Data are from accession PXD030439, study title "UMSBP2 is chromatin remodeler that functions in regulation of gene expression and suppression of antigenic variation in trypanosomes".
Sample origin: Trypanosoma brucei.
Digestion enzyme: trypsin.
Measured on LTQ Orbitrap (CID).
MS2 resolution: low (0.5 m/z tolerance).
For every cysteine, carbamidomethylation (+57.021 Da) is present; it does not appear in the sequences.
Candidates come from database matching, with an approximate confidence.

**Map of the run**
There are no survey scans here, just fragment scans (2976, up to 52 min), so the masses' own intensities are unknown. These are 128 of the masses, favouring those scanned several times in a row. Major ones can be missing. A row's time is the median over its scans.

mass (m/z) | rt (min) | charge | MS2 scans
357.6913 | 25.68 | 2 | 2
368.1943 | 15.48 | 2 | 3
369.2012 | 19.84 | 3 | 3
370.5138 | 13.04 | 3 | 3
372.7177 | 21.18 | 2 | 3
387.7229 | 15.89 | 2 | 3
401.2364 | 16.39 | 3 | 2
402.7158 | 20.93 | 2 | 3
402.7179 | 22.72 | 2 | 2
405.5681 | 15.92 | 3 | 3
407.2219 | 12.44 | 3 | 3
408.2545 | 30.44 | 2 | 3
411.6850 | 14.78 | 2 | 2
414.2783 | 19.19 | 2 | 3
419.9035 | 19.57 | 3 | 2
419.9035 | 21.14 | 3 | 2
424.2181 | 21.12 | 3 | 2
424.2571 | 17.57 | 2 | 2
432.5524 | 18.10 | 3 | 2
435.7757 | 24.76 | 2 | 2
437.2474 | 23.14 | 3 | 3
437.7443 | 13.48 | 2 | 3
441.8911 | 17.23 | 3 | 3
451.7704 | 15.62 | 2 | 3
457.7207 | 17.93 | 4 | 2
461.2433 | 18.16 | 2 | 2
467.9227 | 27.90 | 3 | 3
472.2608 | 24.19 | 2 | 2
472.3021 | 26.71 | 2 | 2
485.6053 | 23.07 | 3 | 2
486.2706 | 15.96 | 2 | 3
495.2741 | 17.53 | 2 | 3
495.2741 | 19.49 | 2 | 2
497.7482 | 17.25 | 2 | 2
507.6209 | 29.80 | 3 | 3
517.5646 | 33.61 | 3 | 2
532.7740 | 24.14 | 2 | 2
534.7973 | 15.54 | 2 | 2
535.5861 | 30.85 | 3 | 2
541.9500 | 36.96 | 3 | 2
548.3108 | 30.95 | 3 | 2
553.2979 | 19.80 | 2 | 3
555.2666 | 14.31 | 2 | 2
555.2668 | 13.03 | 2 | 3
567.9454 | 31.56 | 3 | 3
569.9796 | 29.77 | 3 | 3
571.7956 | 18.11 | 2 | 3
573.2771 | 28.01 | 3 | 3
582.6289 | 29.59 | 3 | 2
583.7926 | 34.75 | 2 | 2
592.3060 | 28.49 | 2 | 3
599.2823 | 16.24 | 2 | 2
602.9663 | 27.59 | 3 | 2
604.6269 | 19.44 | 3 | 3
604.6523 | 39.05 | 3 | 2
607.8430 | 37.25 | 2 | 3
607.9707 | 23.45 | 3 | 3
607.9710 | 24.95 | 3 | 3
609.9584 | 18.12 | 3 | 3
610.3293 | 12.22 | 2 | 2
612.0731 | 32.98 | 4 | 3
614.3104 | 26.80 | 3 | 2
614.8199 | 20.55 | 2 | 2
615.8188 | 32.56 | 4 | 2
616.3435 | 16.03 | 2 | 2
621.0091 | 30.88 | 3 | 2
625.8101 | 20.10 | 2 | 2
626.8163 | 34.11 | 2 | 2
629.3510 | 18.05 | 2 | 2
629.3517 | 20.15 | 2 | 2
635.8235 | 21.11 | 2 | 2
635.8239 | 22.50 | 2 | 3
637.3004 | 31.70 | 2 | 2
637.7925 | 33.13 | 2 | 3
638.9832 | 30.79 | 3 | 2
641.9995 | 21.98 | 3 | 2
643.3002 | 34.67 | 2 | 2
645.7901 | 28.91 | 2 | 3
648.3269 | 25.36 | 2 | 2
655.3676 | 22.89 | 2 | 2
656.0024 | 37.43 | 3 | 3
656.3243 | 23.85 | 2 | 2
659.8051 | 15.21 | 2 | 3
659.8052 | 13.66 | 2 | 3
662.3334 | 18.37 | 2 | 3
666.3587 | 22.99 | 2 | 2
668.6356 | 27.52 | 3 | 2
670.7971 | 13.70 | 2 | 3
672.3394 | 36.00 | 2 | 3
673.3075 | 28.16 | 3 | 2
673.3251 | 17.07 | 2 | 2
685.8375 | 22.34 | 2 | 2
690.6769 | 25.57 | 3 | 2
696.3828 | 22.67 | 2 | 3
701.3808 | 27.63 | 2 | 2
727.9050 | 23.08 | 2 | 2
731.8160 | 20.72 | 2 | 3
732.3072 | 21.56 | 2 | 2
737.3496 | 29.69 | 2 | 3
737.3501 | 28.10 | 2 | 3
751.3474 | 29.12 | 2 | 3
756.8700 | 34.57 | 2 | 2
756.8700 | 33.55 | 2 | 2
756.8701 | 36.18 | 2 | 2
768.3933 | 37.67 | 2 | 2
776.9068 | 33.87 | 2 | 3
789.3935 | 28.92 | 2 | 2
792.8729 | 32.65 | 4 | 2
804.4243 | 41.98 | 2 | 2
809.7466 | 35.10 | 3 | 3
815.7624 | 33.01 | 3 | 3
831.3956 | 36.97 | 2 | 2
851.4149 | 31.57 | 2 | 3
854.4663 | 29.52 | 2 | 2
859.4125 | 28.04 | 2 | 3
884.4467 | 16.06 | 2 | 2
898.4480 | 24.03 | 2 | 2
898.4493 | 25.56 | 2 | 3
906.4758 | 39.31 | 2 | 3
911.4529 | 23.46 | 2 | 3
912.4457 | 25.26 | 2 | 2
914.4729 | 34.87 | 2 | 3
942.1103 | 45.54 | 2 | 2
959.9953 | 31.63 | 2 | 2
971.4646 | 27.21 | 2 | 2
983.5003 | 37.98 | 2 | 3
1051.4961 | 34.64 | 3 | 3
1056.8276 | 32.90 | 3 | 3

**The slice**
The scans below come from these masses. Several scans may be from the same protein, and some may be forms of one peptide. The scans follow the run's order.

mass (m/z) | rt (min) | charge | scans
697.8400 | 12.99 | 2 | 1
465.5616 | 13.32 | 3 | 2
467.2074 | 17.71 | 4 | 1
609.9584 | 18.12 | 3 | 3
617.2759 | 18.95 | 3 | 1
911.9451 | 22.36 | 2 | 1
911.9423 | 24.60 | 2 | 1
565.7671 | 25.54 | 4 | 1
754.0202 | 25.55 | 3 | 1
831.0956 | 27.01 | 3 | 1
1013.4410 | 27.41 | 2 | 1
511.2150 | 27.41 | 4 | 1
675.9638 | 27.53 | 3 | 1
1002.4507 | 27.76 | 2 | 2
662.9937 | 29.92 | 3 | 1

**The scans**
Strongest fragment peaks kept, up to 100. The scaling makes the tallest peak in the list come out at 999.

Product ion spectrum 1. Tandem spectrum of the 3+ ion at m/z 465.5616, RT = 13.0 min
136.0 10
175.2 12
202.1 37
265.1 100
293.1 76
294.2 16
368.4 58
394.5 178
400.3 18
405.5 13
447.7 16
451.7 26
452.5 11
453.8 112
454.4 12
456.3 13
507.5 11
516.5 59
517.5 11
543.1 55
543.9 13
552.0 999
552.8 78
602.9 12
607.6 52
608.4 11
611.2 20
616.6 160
Interpreted peaks: 394.5 = y6 2+, 451.7 = y7 2+, 516.5 = y8 2+, 552.0 = y9 2+, 368.4 = y9 3+, 616.6 = y10 2+, 293.1 = b2, 265.1 = a2
Putative peptide: YEAEDKAQRER
Confidence in the match: 99%
Runners-up: -
Protein: a variant or close relative of Heat shock 70 kDa protein 4 (P11145)

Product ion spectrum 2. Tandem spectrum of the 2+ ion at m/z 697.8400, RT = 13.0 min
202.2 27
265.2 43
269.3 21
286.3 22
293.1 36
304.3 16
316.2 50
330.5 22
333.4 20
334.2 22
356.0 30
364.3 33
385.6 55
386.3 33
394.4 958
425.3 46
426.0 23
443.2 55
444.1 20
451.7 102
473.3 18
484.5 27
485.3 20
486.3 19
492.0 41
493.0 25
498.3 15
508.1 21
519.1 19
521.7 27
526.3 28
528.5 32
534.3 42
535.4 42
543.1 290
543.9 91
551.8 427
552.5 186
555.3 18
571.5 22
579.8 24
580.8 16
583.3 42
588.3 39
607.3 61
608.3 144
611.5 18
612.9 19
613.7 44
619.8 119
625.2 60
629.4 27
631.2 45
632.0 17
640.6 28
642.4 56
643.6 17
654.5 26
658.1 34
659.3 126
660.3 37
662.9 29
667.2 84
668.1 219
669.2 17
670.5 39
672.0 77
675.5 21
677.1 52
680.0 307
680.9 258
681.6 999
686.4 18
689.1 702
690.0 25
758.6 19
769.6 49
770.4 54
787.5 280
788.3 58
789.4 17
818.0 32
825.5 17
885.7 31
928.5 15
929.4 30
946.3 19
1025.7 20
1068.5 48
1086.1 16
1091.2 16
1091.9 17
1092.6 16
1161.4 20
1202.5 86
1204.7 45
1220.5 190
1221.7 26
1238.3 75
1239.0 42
Same neutral mass as scan 1, in a different charge state and at about the same time. The peaks in common include scan 1's b2, y6 2+, y7 2+ and y9 2+.
Interpreted peaks: 588.3 = y4, 659.3 = y5, 787.5 = y6, 394.4 = y6 2+, 451.7 = y7 2+, 551.8 = y9 2+, 293.1 = b2, 364.3 = b3, 608.3 = b5, 1220.5 = b10, 642.4 = y5-NH3, 770.4 = y6-NH3, 1202.5 = b10-H2O, 265.2 = a2, 689.1 = parent-H2O 2+, 660.3 = y5 13C, 788.3 = y6 13C, 1221.7 = b10 13C
Putative peptide: YEAEDKAQRER
Confidence in the match: 99%
Runners-up: -
Protein: a variant or close relative of Heat shock 70 kDa protein 4 (P11145)

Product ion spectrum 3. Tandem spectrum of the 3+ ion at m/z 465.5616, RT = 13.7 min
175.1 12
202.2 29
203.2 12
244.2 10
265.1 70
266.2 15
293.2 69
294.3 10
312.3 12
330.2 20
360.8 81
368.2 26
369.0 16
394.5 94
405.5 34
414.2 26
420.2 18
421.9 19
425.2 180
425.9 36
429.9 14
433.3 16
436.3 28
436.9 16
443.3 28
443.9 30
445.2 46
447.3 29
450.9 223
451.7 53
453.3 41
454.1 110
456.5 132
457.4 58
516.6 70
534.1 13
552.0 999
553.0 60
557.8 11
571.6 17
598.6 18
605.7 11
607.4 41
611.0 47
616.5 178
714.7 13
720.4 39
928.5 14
Same precursor as scan 1. Shared peaks include scan 1's b2, y6 2+, y8 2+, y9 2+ and y10 2+.
Interpreted peaks: 330.2 = y5 2+, 394.5 = y6 2+, 516.6 = y8 2+, 552.0 = y9 2+, 616.5 = y10 2+, 293.2 = b2, 611.0 = b10 2+, 607.4 = y10-H2O 2+, 265.1 = a2
Putative peptide: YEAEDKAQRER
Confidence in the match: 99%
Runners-up: -
Protein: a variant or close relative of Heat shock 70 kDa protein 4 (P11145)

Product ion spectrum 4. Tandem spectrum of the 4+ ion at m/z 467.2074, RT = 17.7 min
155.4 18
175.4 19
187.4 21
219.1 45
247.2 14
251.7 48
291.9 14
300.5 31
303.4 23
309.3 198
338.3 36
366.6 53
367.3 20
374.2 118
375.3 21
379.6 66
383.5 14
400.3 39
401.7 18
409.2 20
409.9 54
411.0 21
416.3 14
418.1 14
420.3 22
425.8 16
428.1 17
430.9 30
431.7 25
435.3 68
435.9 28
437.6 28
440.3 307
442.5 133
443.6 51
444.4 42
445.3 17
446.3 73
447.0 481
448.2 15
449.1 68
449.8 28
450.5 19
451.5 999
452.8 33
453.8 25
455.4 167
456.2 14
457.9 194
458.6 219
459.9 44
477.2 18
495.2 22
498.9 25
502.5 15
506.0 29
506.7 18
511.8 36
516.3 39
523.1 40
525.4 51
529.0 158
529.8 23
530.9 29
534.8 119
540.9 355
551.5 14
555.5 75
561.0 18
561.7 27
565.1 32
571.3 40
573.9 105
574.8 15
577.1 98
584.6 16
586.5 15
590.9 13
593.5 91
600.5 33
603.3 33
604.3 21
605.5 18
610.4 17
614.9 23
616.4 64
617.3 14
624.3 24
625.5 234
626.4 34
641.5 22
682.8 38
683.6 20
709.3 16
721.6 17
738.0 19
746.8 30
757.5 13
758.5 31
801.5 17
Interpreted peaks: -
Putative peptide: no peptide assigned

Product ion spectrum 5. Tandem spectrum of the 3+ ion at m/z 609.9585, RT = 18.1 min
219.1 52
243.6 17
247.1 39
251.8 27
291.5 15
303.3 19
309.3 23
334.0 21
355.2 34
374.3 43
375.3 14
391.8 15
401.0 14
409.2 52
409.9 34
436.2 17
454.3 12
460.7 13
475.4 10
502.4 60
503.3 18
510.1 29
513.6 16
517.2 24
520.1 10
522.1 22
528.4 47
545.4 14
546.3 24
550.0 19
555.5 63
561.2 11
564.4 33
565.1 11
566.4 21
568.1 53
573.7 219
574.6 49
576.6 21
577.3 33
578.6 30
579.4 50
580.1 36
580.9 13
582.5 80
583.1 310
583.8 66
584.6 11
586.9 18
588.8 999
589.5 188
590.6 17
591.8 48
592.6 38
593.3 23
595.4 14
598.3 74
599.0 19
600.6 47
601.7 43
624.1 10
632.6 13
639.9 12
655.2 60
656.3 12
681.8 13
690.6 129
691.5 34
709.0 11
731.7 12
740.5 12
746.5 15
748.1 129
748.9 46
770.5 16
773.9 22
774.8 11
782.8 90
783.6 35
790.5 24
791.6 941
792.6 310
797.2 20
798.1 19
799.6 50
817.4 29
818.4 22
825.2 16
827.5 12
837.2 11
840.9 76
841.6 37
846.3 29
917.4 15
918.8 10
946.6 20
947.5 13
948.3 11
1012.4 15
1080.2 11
Interpreted peaks: 374.3 = y3, 502.4 = y4, 817.4 = y7, 946.6 = y8, 690.6 = y12 2+, 748.1 = y13 2+, 791.6 = y14 2+, 840.9 = y15 2+, 247.1 = b2, 219.1 = a2, 782.8 = y14-H2O 2+ or y14-NH3 2+, 375.3 = y3 13C, 503.3 = y4 13C, 947.5 = y8 13C
Putative peptide: M(ox)VSDAAKYEAEDKAQR
Confidence in the match: 99%
Runners-up: -
Protein: a variant or close relative of Heat shock 70 kDa protein 4 (P11145)

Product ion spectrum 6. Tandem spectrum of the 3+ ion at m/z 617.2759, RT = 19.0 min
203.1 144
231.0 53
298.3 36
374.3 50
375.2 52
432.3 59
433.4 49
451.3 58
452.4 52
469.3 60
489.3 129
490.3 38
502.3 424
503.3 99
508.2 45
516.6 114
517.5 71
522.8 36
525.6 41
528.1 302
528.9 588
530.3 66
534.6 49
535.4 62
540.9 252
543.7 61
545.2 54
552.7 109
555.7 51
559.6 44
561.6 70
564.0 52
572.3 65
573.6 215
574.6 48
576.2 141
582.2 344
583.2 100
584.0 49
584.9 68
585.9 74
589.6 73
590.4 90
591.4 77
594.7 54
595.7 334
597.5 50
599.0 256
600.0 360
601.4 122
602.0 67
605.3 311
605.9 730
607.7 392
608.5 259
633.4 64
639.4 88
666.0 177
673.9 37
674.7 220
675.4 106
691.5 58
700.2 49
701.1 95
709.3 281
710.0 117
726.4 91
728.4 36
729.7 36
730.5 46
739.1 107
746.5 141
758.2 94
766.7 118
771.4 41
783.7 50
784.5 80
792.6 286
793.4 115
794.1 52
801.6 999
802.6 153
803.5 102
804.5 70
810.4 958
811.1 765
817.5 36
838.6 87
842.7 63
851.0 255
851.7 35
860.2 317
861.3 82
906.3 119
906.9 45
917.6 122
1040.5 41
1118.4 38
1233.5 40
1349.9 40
Relative to scan 5, this peptide measures about 21.95 Da heavier. Shared peaks include scan 5's y3, y4 and y7.
Interpreted peaks: 374.3 = y3, 502.3 = y4, 746.5 = y6, 817.5 = y7, 673.9 = y11 2+, 709.3 = y12 2+, 766.7 = y13 2+, 810.4 = y14 2+, 540.9 = y14 3+, 860.2 = y15 2+, 231.0 = b2, 552.7 = b10 2+, 1233.5 = b11, 674.7 = b12 2+, 739.1 = b13 2+, 838.6 = b15 2+, 728.4 = y6-H2O, 851.0 = y15-H2O 2+, 666.0 = b12-H2O 2+, 203.1 = a2, 503.3 = y4 13C
Putative peptide: MVSDAAKYEAEDKAQR plus a calcium ion in place of two protons (+37.947 Da), site not determined
Confidence in the match: 90%
Runners-up: -
Protein: a variant or close relative of Heat shock 70 kDa protein 4 (P11145)

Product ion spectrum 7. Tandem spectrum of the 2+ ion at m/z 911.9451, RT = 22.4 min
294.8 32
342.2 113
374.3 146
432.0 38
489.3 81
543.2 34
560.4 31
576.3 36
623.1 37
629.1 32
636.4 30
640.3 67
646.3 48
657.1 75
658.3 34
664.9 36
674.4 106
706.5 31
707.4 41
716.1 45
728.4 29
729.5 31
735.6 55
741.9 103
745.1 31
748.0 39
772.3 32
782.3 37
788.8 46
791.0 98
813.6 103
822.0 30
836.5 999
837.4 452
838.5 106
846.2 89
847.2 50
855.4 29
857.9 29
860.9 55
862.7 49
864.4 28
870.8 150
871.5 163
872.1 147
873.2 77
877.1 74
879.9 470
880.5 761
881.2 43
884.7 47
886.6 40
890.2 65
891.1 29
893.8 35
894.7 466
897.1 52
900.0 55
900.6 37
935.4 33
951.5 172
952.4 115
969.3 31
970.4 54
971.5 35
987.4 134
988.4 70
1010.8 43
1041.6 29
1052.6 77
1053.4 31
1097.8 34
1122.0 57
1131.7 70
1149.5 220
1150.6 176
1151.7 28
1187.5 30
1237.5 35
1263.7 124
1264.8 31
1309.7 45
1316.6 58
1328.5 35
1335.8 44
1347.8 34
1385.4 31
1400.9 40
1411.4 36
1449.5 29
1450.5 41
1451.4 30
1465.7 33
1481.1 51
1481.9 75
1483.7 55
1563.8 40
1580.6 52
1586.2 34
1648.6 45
Interpreted peaks: 374.3 = y3, 489.3 = y4, 636.4 = y5, 836.5 = y7, 951.5 = y8, 1052.6 = y9, 1149.5 = y10, 1263.7 = y11, 791.0 = y14 2+, 342.2 = b3, 560.4 = b5, 674.4 = b6, 987.4 = b9, 1187.5 = b11, 1563.8 = y14-NH3, 543.2 = b5-NH3, 855.4 = b8-NH3, 969.3 = b9-H2O, 970.4 = b9-NH3, 1316.6 = b12-H2O, 646.3 = a6, 837.4 = y7 13C, 952.4 = y8 13C, 971.5 = b9-NH3 13C, 988.4 = b9 13C, 1150.6 = y10 13C, 1264.8 = y11 13C
Putative peptide: NQVAM(ox)NPTN(deam)TVFDAKR
Confidence in the match: 99%
Runners-up: -
Protein: Heat shock 70 kDa protein 4 (P11145)

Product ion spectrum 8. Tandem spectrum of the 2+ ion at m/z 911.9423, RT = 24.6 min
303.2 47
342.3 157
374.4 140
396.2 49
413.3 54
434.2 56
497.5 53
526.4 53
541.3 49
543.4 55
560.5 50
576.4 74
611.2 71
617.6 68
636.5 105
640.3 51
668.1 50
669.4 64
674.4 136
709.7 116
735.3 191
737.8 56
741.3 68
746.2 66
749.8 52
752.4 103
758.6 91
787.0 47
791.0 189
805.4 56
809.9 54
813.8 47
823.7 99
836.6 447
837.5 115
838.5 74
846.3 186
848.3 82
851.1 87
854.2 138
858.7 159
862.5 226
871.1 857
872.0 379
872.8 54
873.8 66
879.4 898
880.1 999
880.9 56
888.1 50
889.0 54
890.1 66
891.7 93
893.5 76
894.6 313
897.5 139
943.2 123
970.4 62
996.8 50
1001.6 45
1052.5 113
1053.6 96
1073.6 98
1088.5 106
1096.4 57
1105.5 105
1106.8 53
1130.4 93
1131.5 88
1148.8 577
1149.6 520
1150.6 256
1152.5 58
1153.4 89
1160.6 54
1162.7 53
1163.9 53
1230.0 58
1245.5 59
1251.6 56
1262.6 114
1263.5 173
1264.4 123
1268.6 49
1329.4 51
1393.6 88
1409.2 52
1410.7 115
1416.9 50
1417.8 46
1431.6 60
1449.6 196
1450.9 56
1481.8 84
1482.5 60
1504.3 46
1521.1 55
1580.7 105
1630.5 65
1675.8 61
The same precursor as scan 7, but 2 min later. Shared peaks include that scan's b6, y3, y5, y7, y9, y10, y11 and y14 2+.
Interpreted peaks: 303.2 = y2, 374.4 = y3, 636.5 = y5, 735.3 = y6, 836.6 = y7, 1052.5 = y9, 1149.6 = y10, 1263.5 = y11, 1410.7 = y12, 1481.8 = y13, 1580.7 = y14, 791.0 = y14 2+, 342.3 = b3, 413.3 = b4, 560.5 = b5, 674.4 = b6, 1088.5 = b10, 1449.6 = b13, 1393.6 = y12-NH3, 396.2 = b4-NH3, 543.4 = b5-NH3, 970.4 = b9-NH3, 1431.6 = b13-H2O, 837.5 = y7 13C, 1053.6 = y9 13C, 1150.6 = y10 13C, 1264.4 = y11 13C
Putative peptide: NQVAM(ox)NPTN(deam)TVFDAKR
Confidence in the match: 95%
Runners-up: -
Protein: Heat shock 70 kDa protein 4 (P11145)

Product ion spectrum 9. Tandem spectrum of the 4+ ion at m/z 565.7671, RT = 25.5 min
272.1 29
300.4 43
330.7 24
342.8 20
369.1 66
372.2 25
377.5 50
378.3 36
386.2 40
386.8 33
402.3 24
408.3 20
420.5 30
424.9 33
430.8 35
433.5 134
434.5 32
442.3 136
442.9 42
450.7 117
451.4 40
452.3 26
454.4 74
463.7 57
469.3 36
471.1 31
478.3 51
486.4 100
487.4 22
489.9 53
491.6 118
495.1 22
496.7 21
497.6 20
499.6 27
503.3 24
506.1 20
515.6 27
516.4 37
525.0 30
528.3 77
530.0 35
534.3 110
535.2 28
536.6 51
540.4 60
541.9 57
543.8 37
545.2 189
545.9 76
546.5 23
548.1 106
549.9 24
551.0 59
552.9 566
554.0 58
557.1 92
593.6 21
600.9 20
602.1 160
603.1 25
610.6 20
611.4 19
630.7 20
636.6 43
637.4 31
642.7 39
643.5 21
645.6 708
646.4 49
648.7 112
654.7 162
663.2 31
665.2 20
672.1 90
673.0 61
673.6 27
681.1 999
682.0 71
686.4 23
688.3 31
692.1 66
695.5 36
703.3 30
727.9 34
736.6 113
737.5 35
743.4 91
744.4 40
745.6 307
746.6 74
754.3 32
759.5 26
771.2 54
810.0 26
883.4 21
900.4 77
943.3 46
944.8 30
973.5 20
Interpreted peaks: 545.2 = y8 2+, 602.1 = y9 2+, 645.6 = y10 2+, 681.1 = y11 2+, 745.6 = y12 2+, 654.7 = y16 3+, 900.4 = b7, 450.7 = b7 2+, 486.4 = b8 2+, 736.6 = y12-H2O 2+, 743.4 = a6
Putative peptide: WLNDNQEASLDEYNHRQK
Confidence in the match: 99%
Runners-up: -
Protein: a variant or close relative of Heat shock 70 kDa protein 4 (P11145)

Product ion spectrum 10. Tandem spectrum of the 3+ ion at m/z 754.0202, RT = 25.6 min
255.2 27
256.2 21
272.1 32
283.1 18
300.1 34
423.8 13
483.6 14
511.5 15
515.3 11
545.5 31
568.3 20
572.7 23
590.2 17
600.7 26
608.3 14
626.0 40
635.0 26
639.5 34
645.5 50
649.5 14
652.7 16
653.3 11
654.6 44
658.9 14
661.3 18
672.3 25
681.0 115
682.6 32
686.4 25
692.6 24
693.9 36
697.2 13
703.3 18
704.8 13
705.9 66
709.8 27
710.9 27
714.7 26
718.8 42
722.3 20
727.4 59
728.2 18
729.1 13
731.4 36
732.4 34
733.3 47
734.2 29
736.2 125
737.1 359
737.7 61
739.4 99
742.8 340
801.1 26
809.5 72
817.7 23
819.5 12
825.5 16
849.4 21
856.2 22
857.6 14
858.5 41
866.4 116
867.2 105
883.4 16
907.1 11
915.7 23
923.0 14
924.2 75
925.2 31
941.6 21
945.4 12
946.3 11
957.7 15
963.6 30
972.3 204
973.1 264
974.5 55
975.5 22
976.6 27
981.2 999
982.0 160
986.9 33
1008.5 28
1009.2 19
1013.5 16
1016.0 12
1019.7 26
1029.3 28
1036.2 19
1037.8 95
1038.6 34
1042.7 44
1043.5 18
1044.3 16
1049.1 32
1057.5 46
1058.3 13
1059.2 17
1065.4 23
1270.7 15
Interpreted peaks: 568.3 = y4, 974.5 = y7, 645.5 = y10 2+, 681.0 = y11 2+, 809.5 = y13 2+, 866.4 = y14 2+, 981.2 = y16 2+, 1037.8 = y17 2+, 300.1 = b2, 1057.5 = b17 2+, 736.2 = y12-H2O 2+, 272.1 = a2, 972.3 = y16-H2O 2+ or y16-NH3 2+, 975.5 = y7 13C
Putative peptide: WLNDNQEASLDEYNHRQK
Confidence in the match: 99%
Runners-up: -
Protein: a variant or close relative of Heat shock 70 kDa protein 4 (P11145)

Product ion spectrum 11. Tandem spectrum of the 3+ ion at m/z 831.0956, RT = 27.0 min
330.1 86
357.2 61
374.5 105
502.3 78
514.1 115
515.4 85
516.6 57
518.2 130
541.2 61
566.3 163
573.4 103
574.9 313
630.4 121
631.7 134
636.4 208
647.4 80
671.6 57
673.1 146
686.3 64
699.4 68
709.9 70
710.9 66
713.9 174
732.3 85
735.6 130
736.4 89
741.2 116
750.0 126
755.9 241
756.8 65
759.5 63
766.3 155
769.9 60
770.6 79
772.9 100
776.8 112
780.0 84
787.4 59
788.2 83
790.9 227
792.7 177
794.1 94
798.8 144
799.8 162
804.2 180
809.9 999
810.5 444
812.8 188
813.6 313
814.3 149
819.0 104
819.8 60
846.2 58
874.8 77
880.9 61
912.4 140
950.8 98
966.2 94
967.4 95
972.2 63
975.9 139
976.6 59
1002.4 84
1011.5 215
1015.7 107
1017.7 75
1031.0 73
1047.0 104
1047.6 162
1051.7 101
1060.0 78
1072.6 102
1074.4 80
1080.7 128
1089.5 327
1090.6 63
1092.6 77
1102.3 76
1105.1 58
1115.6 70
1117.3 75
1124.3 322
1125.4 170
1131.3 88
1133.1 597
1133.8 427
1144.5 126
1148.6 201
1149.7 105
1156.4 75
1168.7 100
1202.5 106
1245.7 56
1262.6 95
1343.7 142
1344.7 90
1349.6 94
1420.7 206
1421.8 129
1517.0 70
Against scan 7, this peptide measures about 668.39 Da heavier. Recurring here: scan 7's y3, y5 and y14 2+.
Interpreted peaks: 374.5 = y3, 636.4 = y5, 735.6 = y6, 950.8 = y8, 1051.7 = y9, 1148.6 = y10, 574.9 = y10 2+, 1262.6 = y11, 741.2 = y13 2+, 790.9 = y14 2+, 975.9 = y17 2+, 1047.0 = y19 2+, 1133.1 = y21 2+, 755.9 = y21 3+, 541.2 = b6, 1343.7 = b13, 357.2 = y3-NH3, 1245.7 = y11-NH3, 1124.3 = y21-H2O 2+, 766.3 = b8-H2O, 912.4 = b9 or y16 2+, 1002.4 = b19 2+ or y18-H2O 2+, 1011.5 = b10 or y18 2+, 1149.7 = y10 13C, 1344.7 = b13 13C
Putative peptide: LIGDAAKN(deam)QVAM(ox)NPTNTVFDAKR
Confidence in the match: 60%
Runners-up: LIGDAAKNQ(deam)VAM(ox)NPTNTVFDAKR 20%; LIGDAAKNQVAM(ox)N(deam)PTNTVFDAKR 15%
Protein: Heat shock 70 kDa protein 4 (P11145)

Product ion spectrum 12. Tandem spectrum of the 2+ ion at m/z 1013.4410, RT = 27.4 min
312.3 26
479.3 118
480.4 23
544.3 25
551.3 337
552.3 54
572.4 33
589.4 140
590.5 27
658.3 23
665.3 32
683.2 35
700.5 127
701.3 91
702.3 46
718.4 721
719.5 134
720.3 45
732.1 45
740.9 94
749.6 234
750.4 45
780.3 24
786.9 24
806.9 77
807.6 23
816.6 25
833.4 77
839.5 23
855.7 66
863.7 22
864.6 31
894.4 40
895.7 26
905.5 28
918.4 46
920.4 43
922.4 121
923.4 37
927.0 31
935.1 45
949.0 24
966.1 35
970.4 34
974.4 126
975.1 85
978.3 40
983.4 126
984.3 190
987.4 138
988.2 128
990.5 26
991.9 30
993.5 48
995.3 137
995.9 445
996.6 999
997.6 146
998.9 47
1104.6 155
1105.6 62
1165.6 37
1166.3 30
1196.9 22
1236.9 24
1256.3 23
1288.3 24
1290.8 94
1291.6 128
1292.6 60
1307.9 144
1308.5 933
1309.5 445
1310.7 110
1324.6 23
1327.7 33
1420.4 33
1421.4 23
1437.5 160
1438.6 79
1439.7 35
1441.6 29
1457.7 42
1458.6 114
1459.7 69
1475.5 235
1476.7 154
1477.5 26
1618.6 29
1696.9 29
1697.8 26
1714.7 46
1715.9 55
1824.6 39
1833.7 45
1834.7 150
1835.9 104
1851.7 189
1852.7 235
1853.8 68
Interpreted peaks: 312.3 = y2, 589.4 = y4, 718.4 = y5, 833.4 = y6, 1104.6 = y9, 1475.5 = y12, 806.9 = y13 2+, 920.4 = y15 2+, 551.3 = b4, 665.3 = b5, 922.4 = b7, 993.5 = b8, 1308.5 = b11, 1437.5 = b12, 1714.7 = b14, 1851.7 = b15, 572.4 = y4-NH3, 1457.7 = y12-H2O, 1458.6 = y12-NH3, 905.5 = b7-NH3, 1291.6 = b11-NH3, 1833.7 = b15-H2O, 1834.7 = b15-NH3, 894.4 = a7, 1165.6 = a10, 552.3 = b4 13C, 590.5 = y4 13C, 719.5 = y5 13C, 923.4 = b7 13C, 1105.6 = y9 13C, 1292.6 = b11-NH3 13C, 1309.5 = b11 13C, 1438.6 = b12 13C, 1459.7 = y12-NH3 13C, 1476.7 = y12 13C, 1715.9 = b14 13C, 1852.7 = b15 13C
Putative peptide: WLNDNQEASLDEYNHR with a sodium ion in place of a proton (+21.982 Da) (unlocalised)
Confidence in the match: 90%
Runners-up: -
Protein: a variant or close relative of Heat shock 70 kDa protein 4 (P11145)

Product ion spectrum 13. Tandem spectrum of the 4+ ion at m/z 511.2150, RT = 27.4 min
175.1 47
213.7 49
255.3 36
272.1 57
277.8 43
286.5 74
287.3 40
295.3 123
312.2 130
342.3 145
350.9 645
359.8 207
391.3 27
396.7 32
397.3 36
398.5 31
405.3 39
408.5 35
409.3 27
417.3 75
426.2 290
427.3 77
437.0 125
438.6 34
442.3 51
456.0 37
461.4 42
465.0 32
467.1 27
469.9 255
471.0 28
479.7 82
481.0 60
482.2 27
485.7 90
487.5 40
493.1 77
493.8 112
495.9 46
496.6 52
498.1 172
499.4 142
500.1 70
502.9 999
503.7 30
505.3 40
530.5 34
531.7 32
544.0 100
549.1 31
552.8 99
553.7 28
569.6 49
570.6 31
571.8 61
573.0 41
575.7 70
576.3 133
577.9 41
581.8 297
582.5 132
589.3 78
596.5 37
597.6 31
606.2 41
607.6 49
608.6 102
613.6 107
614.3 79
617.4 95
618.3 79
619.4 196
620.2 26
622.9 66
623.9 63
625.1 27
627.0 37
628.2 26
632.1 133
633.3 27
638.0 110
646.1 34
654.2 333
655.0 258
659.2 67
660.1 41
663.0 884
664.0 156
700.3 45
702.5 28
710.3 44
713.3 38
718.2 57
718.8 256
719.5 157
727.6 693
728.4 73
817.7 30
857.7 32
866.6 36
Interpreted peaks: -
Putative peptide: not identified

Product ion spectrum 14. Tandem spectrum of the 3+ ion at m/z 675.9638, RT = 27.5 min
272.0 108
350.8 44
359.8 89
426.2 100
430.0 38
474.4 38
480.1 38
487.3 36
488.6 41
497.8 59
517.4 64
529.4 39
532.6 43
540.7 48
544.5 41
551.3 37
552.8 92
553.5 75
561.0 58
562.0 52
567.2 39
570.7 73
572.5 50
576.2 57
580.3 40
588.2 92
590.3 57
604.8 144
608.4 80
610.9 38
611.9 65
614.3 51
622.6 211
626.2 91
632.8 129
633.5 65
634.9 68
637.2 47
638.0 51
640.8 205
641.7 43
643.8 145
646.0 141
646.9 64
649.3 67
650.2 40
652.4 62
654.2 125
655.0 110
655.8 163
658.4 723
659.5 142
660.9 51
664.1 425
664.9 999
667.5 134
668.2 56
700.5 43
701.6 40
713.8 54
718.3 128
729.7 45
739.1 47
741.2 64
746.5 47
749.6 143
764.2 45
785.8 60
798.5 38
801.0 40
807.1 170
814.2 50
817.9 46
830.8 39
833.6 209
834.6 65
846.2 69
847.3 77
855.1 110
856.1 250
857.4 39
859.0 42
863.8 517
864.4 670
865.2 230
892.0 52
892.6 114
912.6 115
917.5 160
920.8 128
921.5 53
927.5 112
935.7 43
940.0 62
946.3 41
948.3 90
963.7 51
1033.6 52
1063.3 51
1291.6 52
The same neutral mass as scan 12, in a different charge state and at about the same time. Shared peaks include scan 12's b4, y5, y13 2+ and y15 2+.
Interpreted peaks: 426.2 = y3, 718.3 = y5, 359.8 = y5 2+, 946.3 = y7, 1033.6 = y8, 517.4 = y8 2+, 552.8 = y9 2+, 807.1 = y13 2+, 863.8 = y14 2+, 920.8 = y15 2+, 551.3 = b4, 655.0 = b11 2+, 855.1 = y14-H2O 2+, 588.2 = b10-H2O 2+, 646.0 = b11-H2O 2+, 917.5 = b15-H2O 2+
Putative peptide: WLNDNQEASLDEYNHR and a sodium ion in place of a proton (+21.982 Da), position not fixed by the fragments
Confidence in the match: 90%
Runners-up: -
Protein: a variant or close relative of Heat shock 70 kDa protein 4 (P11145)

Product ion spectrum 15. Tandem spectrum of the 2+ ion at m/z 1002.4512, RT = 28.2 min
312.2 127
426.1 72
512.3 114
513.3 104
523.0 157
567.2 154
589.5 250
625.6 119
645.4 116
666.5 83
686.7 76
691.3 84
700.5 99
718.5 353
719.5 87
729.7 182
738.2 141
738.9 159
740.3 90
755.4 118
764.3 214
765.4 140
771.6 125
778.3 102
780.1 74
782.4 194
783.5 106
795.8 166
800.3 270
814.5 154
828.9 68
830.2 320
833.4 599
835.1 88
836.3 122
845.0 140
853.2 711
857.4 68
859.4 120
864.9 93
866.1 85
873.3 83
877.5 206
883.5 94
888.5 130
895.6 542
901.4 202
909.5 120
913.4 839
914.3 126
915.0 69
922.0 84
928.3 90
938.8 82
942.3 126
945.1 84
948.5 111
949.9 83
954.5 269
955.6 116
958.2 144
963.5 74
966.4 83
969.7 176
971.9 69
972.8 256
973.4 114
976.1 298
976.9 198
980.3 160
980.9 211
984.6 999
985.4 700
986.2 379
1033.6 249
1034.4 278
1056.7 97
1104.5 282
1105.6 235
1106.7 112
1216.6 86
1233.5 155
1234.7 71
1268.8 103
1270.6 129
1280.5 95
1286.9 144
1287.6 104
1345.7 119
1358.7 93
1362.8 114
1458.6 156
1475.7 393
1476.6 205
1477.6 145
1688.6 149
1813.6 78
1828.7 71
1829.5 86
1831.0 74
Compared with scan 12, this peptide measures about 21.98 Da lighter. Shared peaks include scan 12's y2, y4, y5, y6, y9 and y12. Moved by the same mass, divided by the ion's charge: that scan's y15 2+ to 909.5.
Interpreted peaks: 312.2 = y2, 426.1 = y3, 589.5 = y4, 718.5 = y5, 833.4 = y6, 1033.6 = y8, 1104.5 = y9, 1475.7 = y12, 853.2 = y14 2+, 909.5 = y15 2+, 771.6 = b6, 1216.6 = y10-NH3, 512.3 = b4-NH3, 954.5 = b8-NH3, 719.5 = y5 13C, 955.6 = b8-NH3 13C, 1105.6 = y9 13C, 1476.6 = y12 13C
Putative peptide: WLNDNQEASLDEYNHR
Confidence in the match: 99%
Runners-up: -
Protein: a variant or close relative of Heat shock 70 kDa protein 4 (P11145)

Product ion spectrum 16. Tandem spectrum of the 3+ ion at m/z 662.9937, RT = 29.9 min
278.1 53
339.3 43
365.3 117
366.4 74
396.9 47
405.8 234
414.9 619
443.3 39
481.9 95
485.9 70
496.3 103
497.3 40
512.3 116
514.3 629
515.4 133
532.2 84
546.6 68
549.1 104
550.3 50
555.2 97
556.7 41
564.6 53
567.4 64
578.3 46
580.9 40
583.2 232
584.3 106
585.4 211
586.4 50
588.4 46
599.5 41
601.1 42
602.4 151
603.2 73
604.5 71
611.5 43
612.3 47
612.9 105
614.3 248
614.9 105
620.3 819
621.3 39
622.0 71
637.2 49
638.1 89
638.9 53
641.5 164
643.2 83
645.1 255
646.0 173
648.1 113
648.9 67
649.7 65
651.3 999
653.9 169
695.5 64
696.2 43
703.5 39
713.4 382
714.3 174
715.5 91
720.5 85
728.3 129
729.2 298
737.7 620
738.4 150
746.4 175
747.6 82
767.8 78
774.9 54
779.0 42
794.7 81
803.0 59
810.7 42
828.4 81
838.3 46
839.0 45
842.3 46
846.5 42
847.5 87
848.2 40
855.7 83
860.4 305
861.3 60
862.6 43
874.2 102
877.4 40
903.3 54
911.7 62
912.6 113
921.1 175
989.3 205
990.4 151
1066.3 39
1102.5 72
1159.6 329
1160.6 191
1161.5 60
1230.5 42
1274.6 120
Interpreted peaks: 278.1 = y2, 365.3 = y3, 512.3 = y4, 583.2 = y5, 746.4 = y6, 860.4 = y7, 989.3 = y8, 1102.5 = y9, 1159.6 = y10, 1274.6 = y11, 638.1 = y11 2+, 737.7 = y13 2+, 620.3 = y16 3+, 514.3 = b4, 585.4 = b5, 713.4 = b6, 828.4 = b7, 443.3 = b8 2+, 738.4 = b13 2+, 855.7 = b15 2+, 695.5 = b6-H2O, 555.2 = b10-H2O 2+, 414.9 = b7 2+ or b11 3+, 728.3 = y6-H2O or y13-H2O 2+, 515.4 = b4 13C, 584.3 = y5 13C, 586.4 = b5 13C, 714.3 = b6 13C, 747.6 = y6 13C, 861.3 = y7 13C, 990.4 = y8 13C, 1160.6 = y10 13C
Putative peptide: ERIDAKN(deam)GLENYAFSMK
Confidence in the match: 98%
Runners-up: -
Protein: a variant or close relative of Heat shock 70 kDa protein 4 (P11145)

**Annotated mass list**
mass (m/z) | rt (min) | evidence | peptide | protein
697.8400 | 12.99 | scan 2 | YEAEDKAQRER | a variant or close relative of Heat shock 70 kDa protein 4 (P11145)
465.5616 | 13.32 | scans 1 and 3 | YEAEDKAQRER | a variant or close relative of Heat shock 70 kDa protein 4 (P11145)
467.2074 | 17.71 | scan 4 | unknown | -
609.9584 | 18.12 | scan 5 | M(ox)VSDAAKYEAEDKAQR | a variant or close relative of Heat shock 70 kDa protein 4 (P11145)
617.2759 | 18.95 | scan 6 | MVSDAAKYEAEDKAQR, carrying a calcium ion in place of two protons (+37.947 Da) at an undetermined site | a variant or close relative of Heat shock 70 kDa protein 4 (P11145)
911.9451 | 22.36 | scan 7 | NQVAM(ox)NPTN(deam)TVFDAKR | Heat shock 70 kDa protein 4 (P11145)
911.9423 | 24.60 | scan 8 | NQVAM(ox)NPTN(deam)TVFDAKR | Heat shock 70 kDa protein 4 (P11145)
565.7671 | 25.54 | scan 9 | WLNDNQEASLDEYNHRQK | a variant or close relative of Heat shock 70 kDa protein 4 (P11145)
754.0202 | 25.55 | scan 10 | WLNDNQEASLDEYNHRQK | a variant or close relative of Heat shock 70 kDa protein 4 (P11145)
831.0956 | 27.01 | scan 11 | LIGDAAKN(deam)QVAM(ox)NPTNTVFDAKR (site uncertain) | Heat shock 70 kDa protein 4 (P11145)
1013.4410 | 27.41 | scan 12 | WLNDNQEASLDEYNHR + a sodium ion in place of a proton (+21.982 Da) (site open) | a variant or close relative of Heat shock 70 kDa protein 4 (P11145)
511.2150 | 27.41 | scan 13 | unknown | -
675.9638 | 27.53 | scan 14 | WLNDNQEASLDEYNHR plus a sodium ion in place of a proton (+21.982 Da), site not determined | a variant or close relative of Heat shock 70 kDa protein 4 (P11145)
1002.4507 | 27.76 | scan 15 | WLNDNQEASLDEYNHR | a variant or close relative of Heat shock 70 kDa protein 4 (P11145)
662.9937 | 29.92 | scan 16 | ERIDAKN(deam)GLENYAFSMK | a variant or close relative of Heat shock 70 kDa protein 4 (P11145)

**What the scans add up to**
- Scans 1, 2, 3, 5, 6, 7, 8, 9, 10, 11, 12, 14, 15 and 16: 7 peptides of Heat shock 70 kDa protein 4 (P11145) or of its close relatives.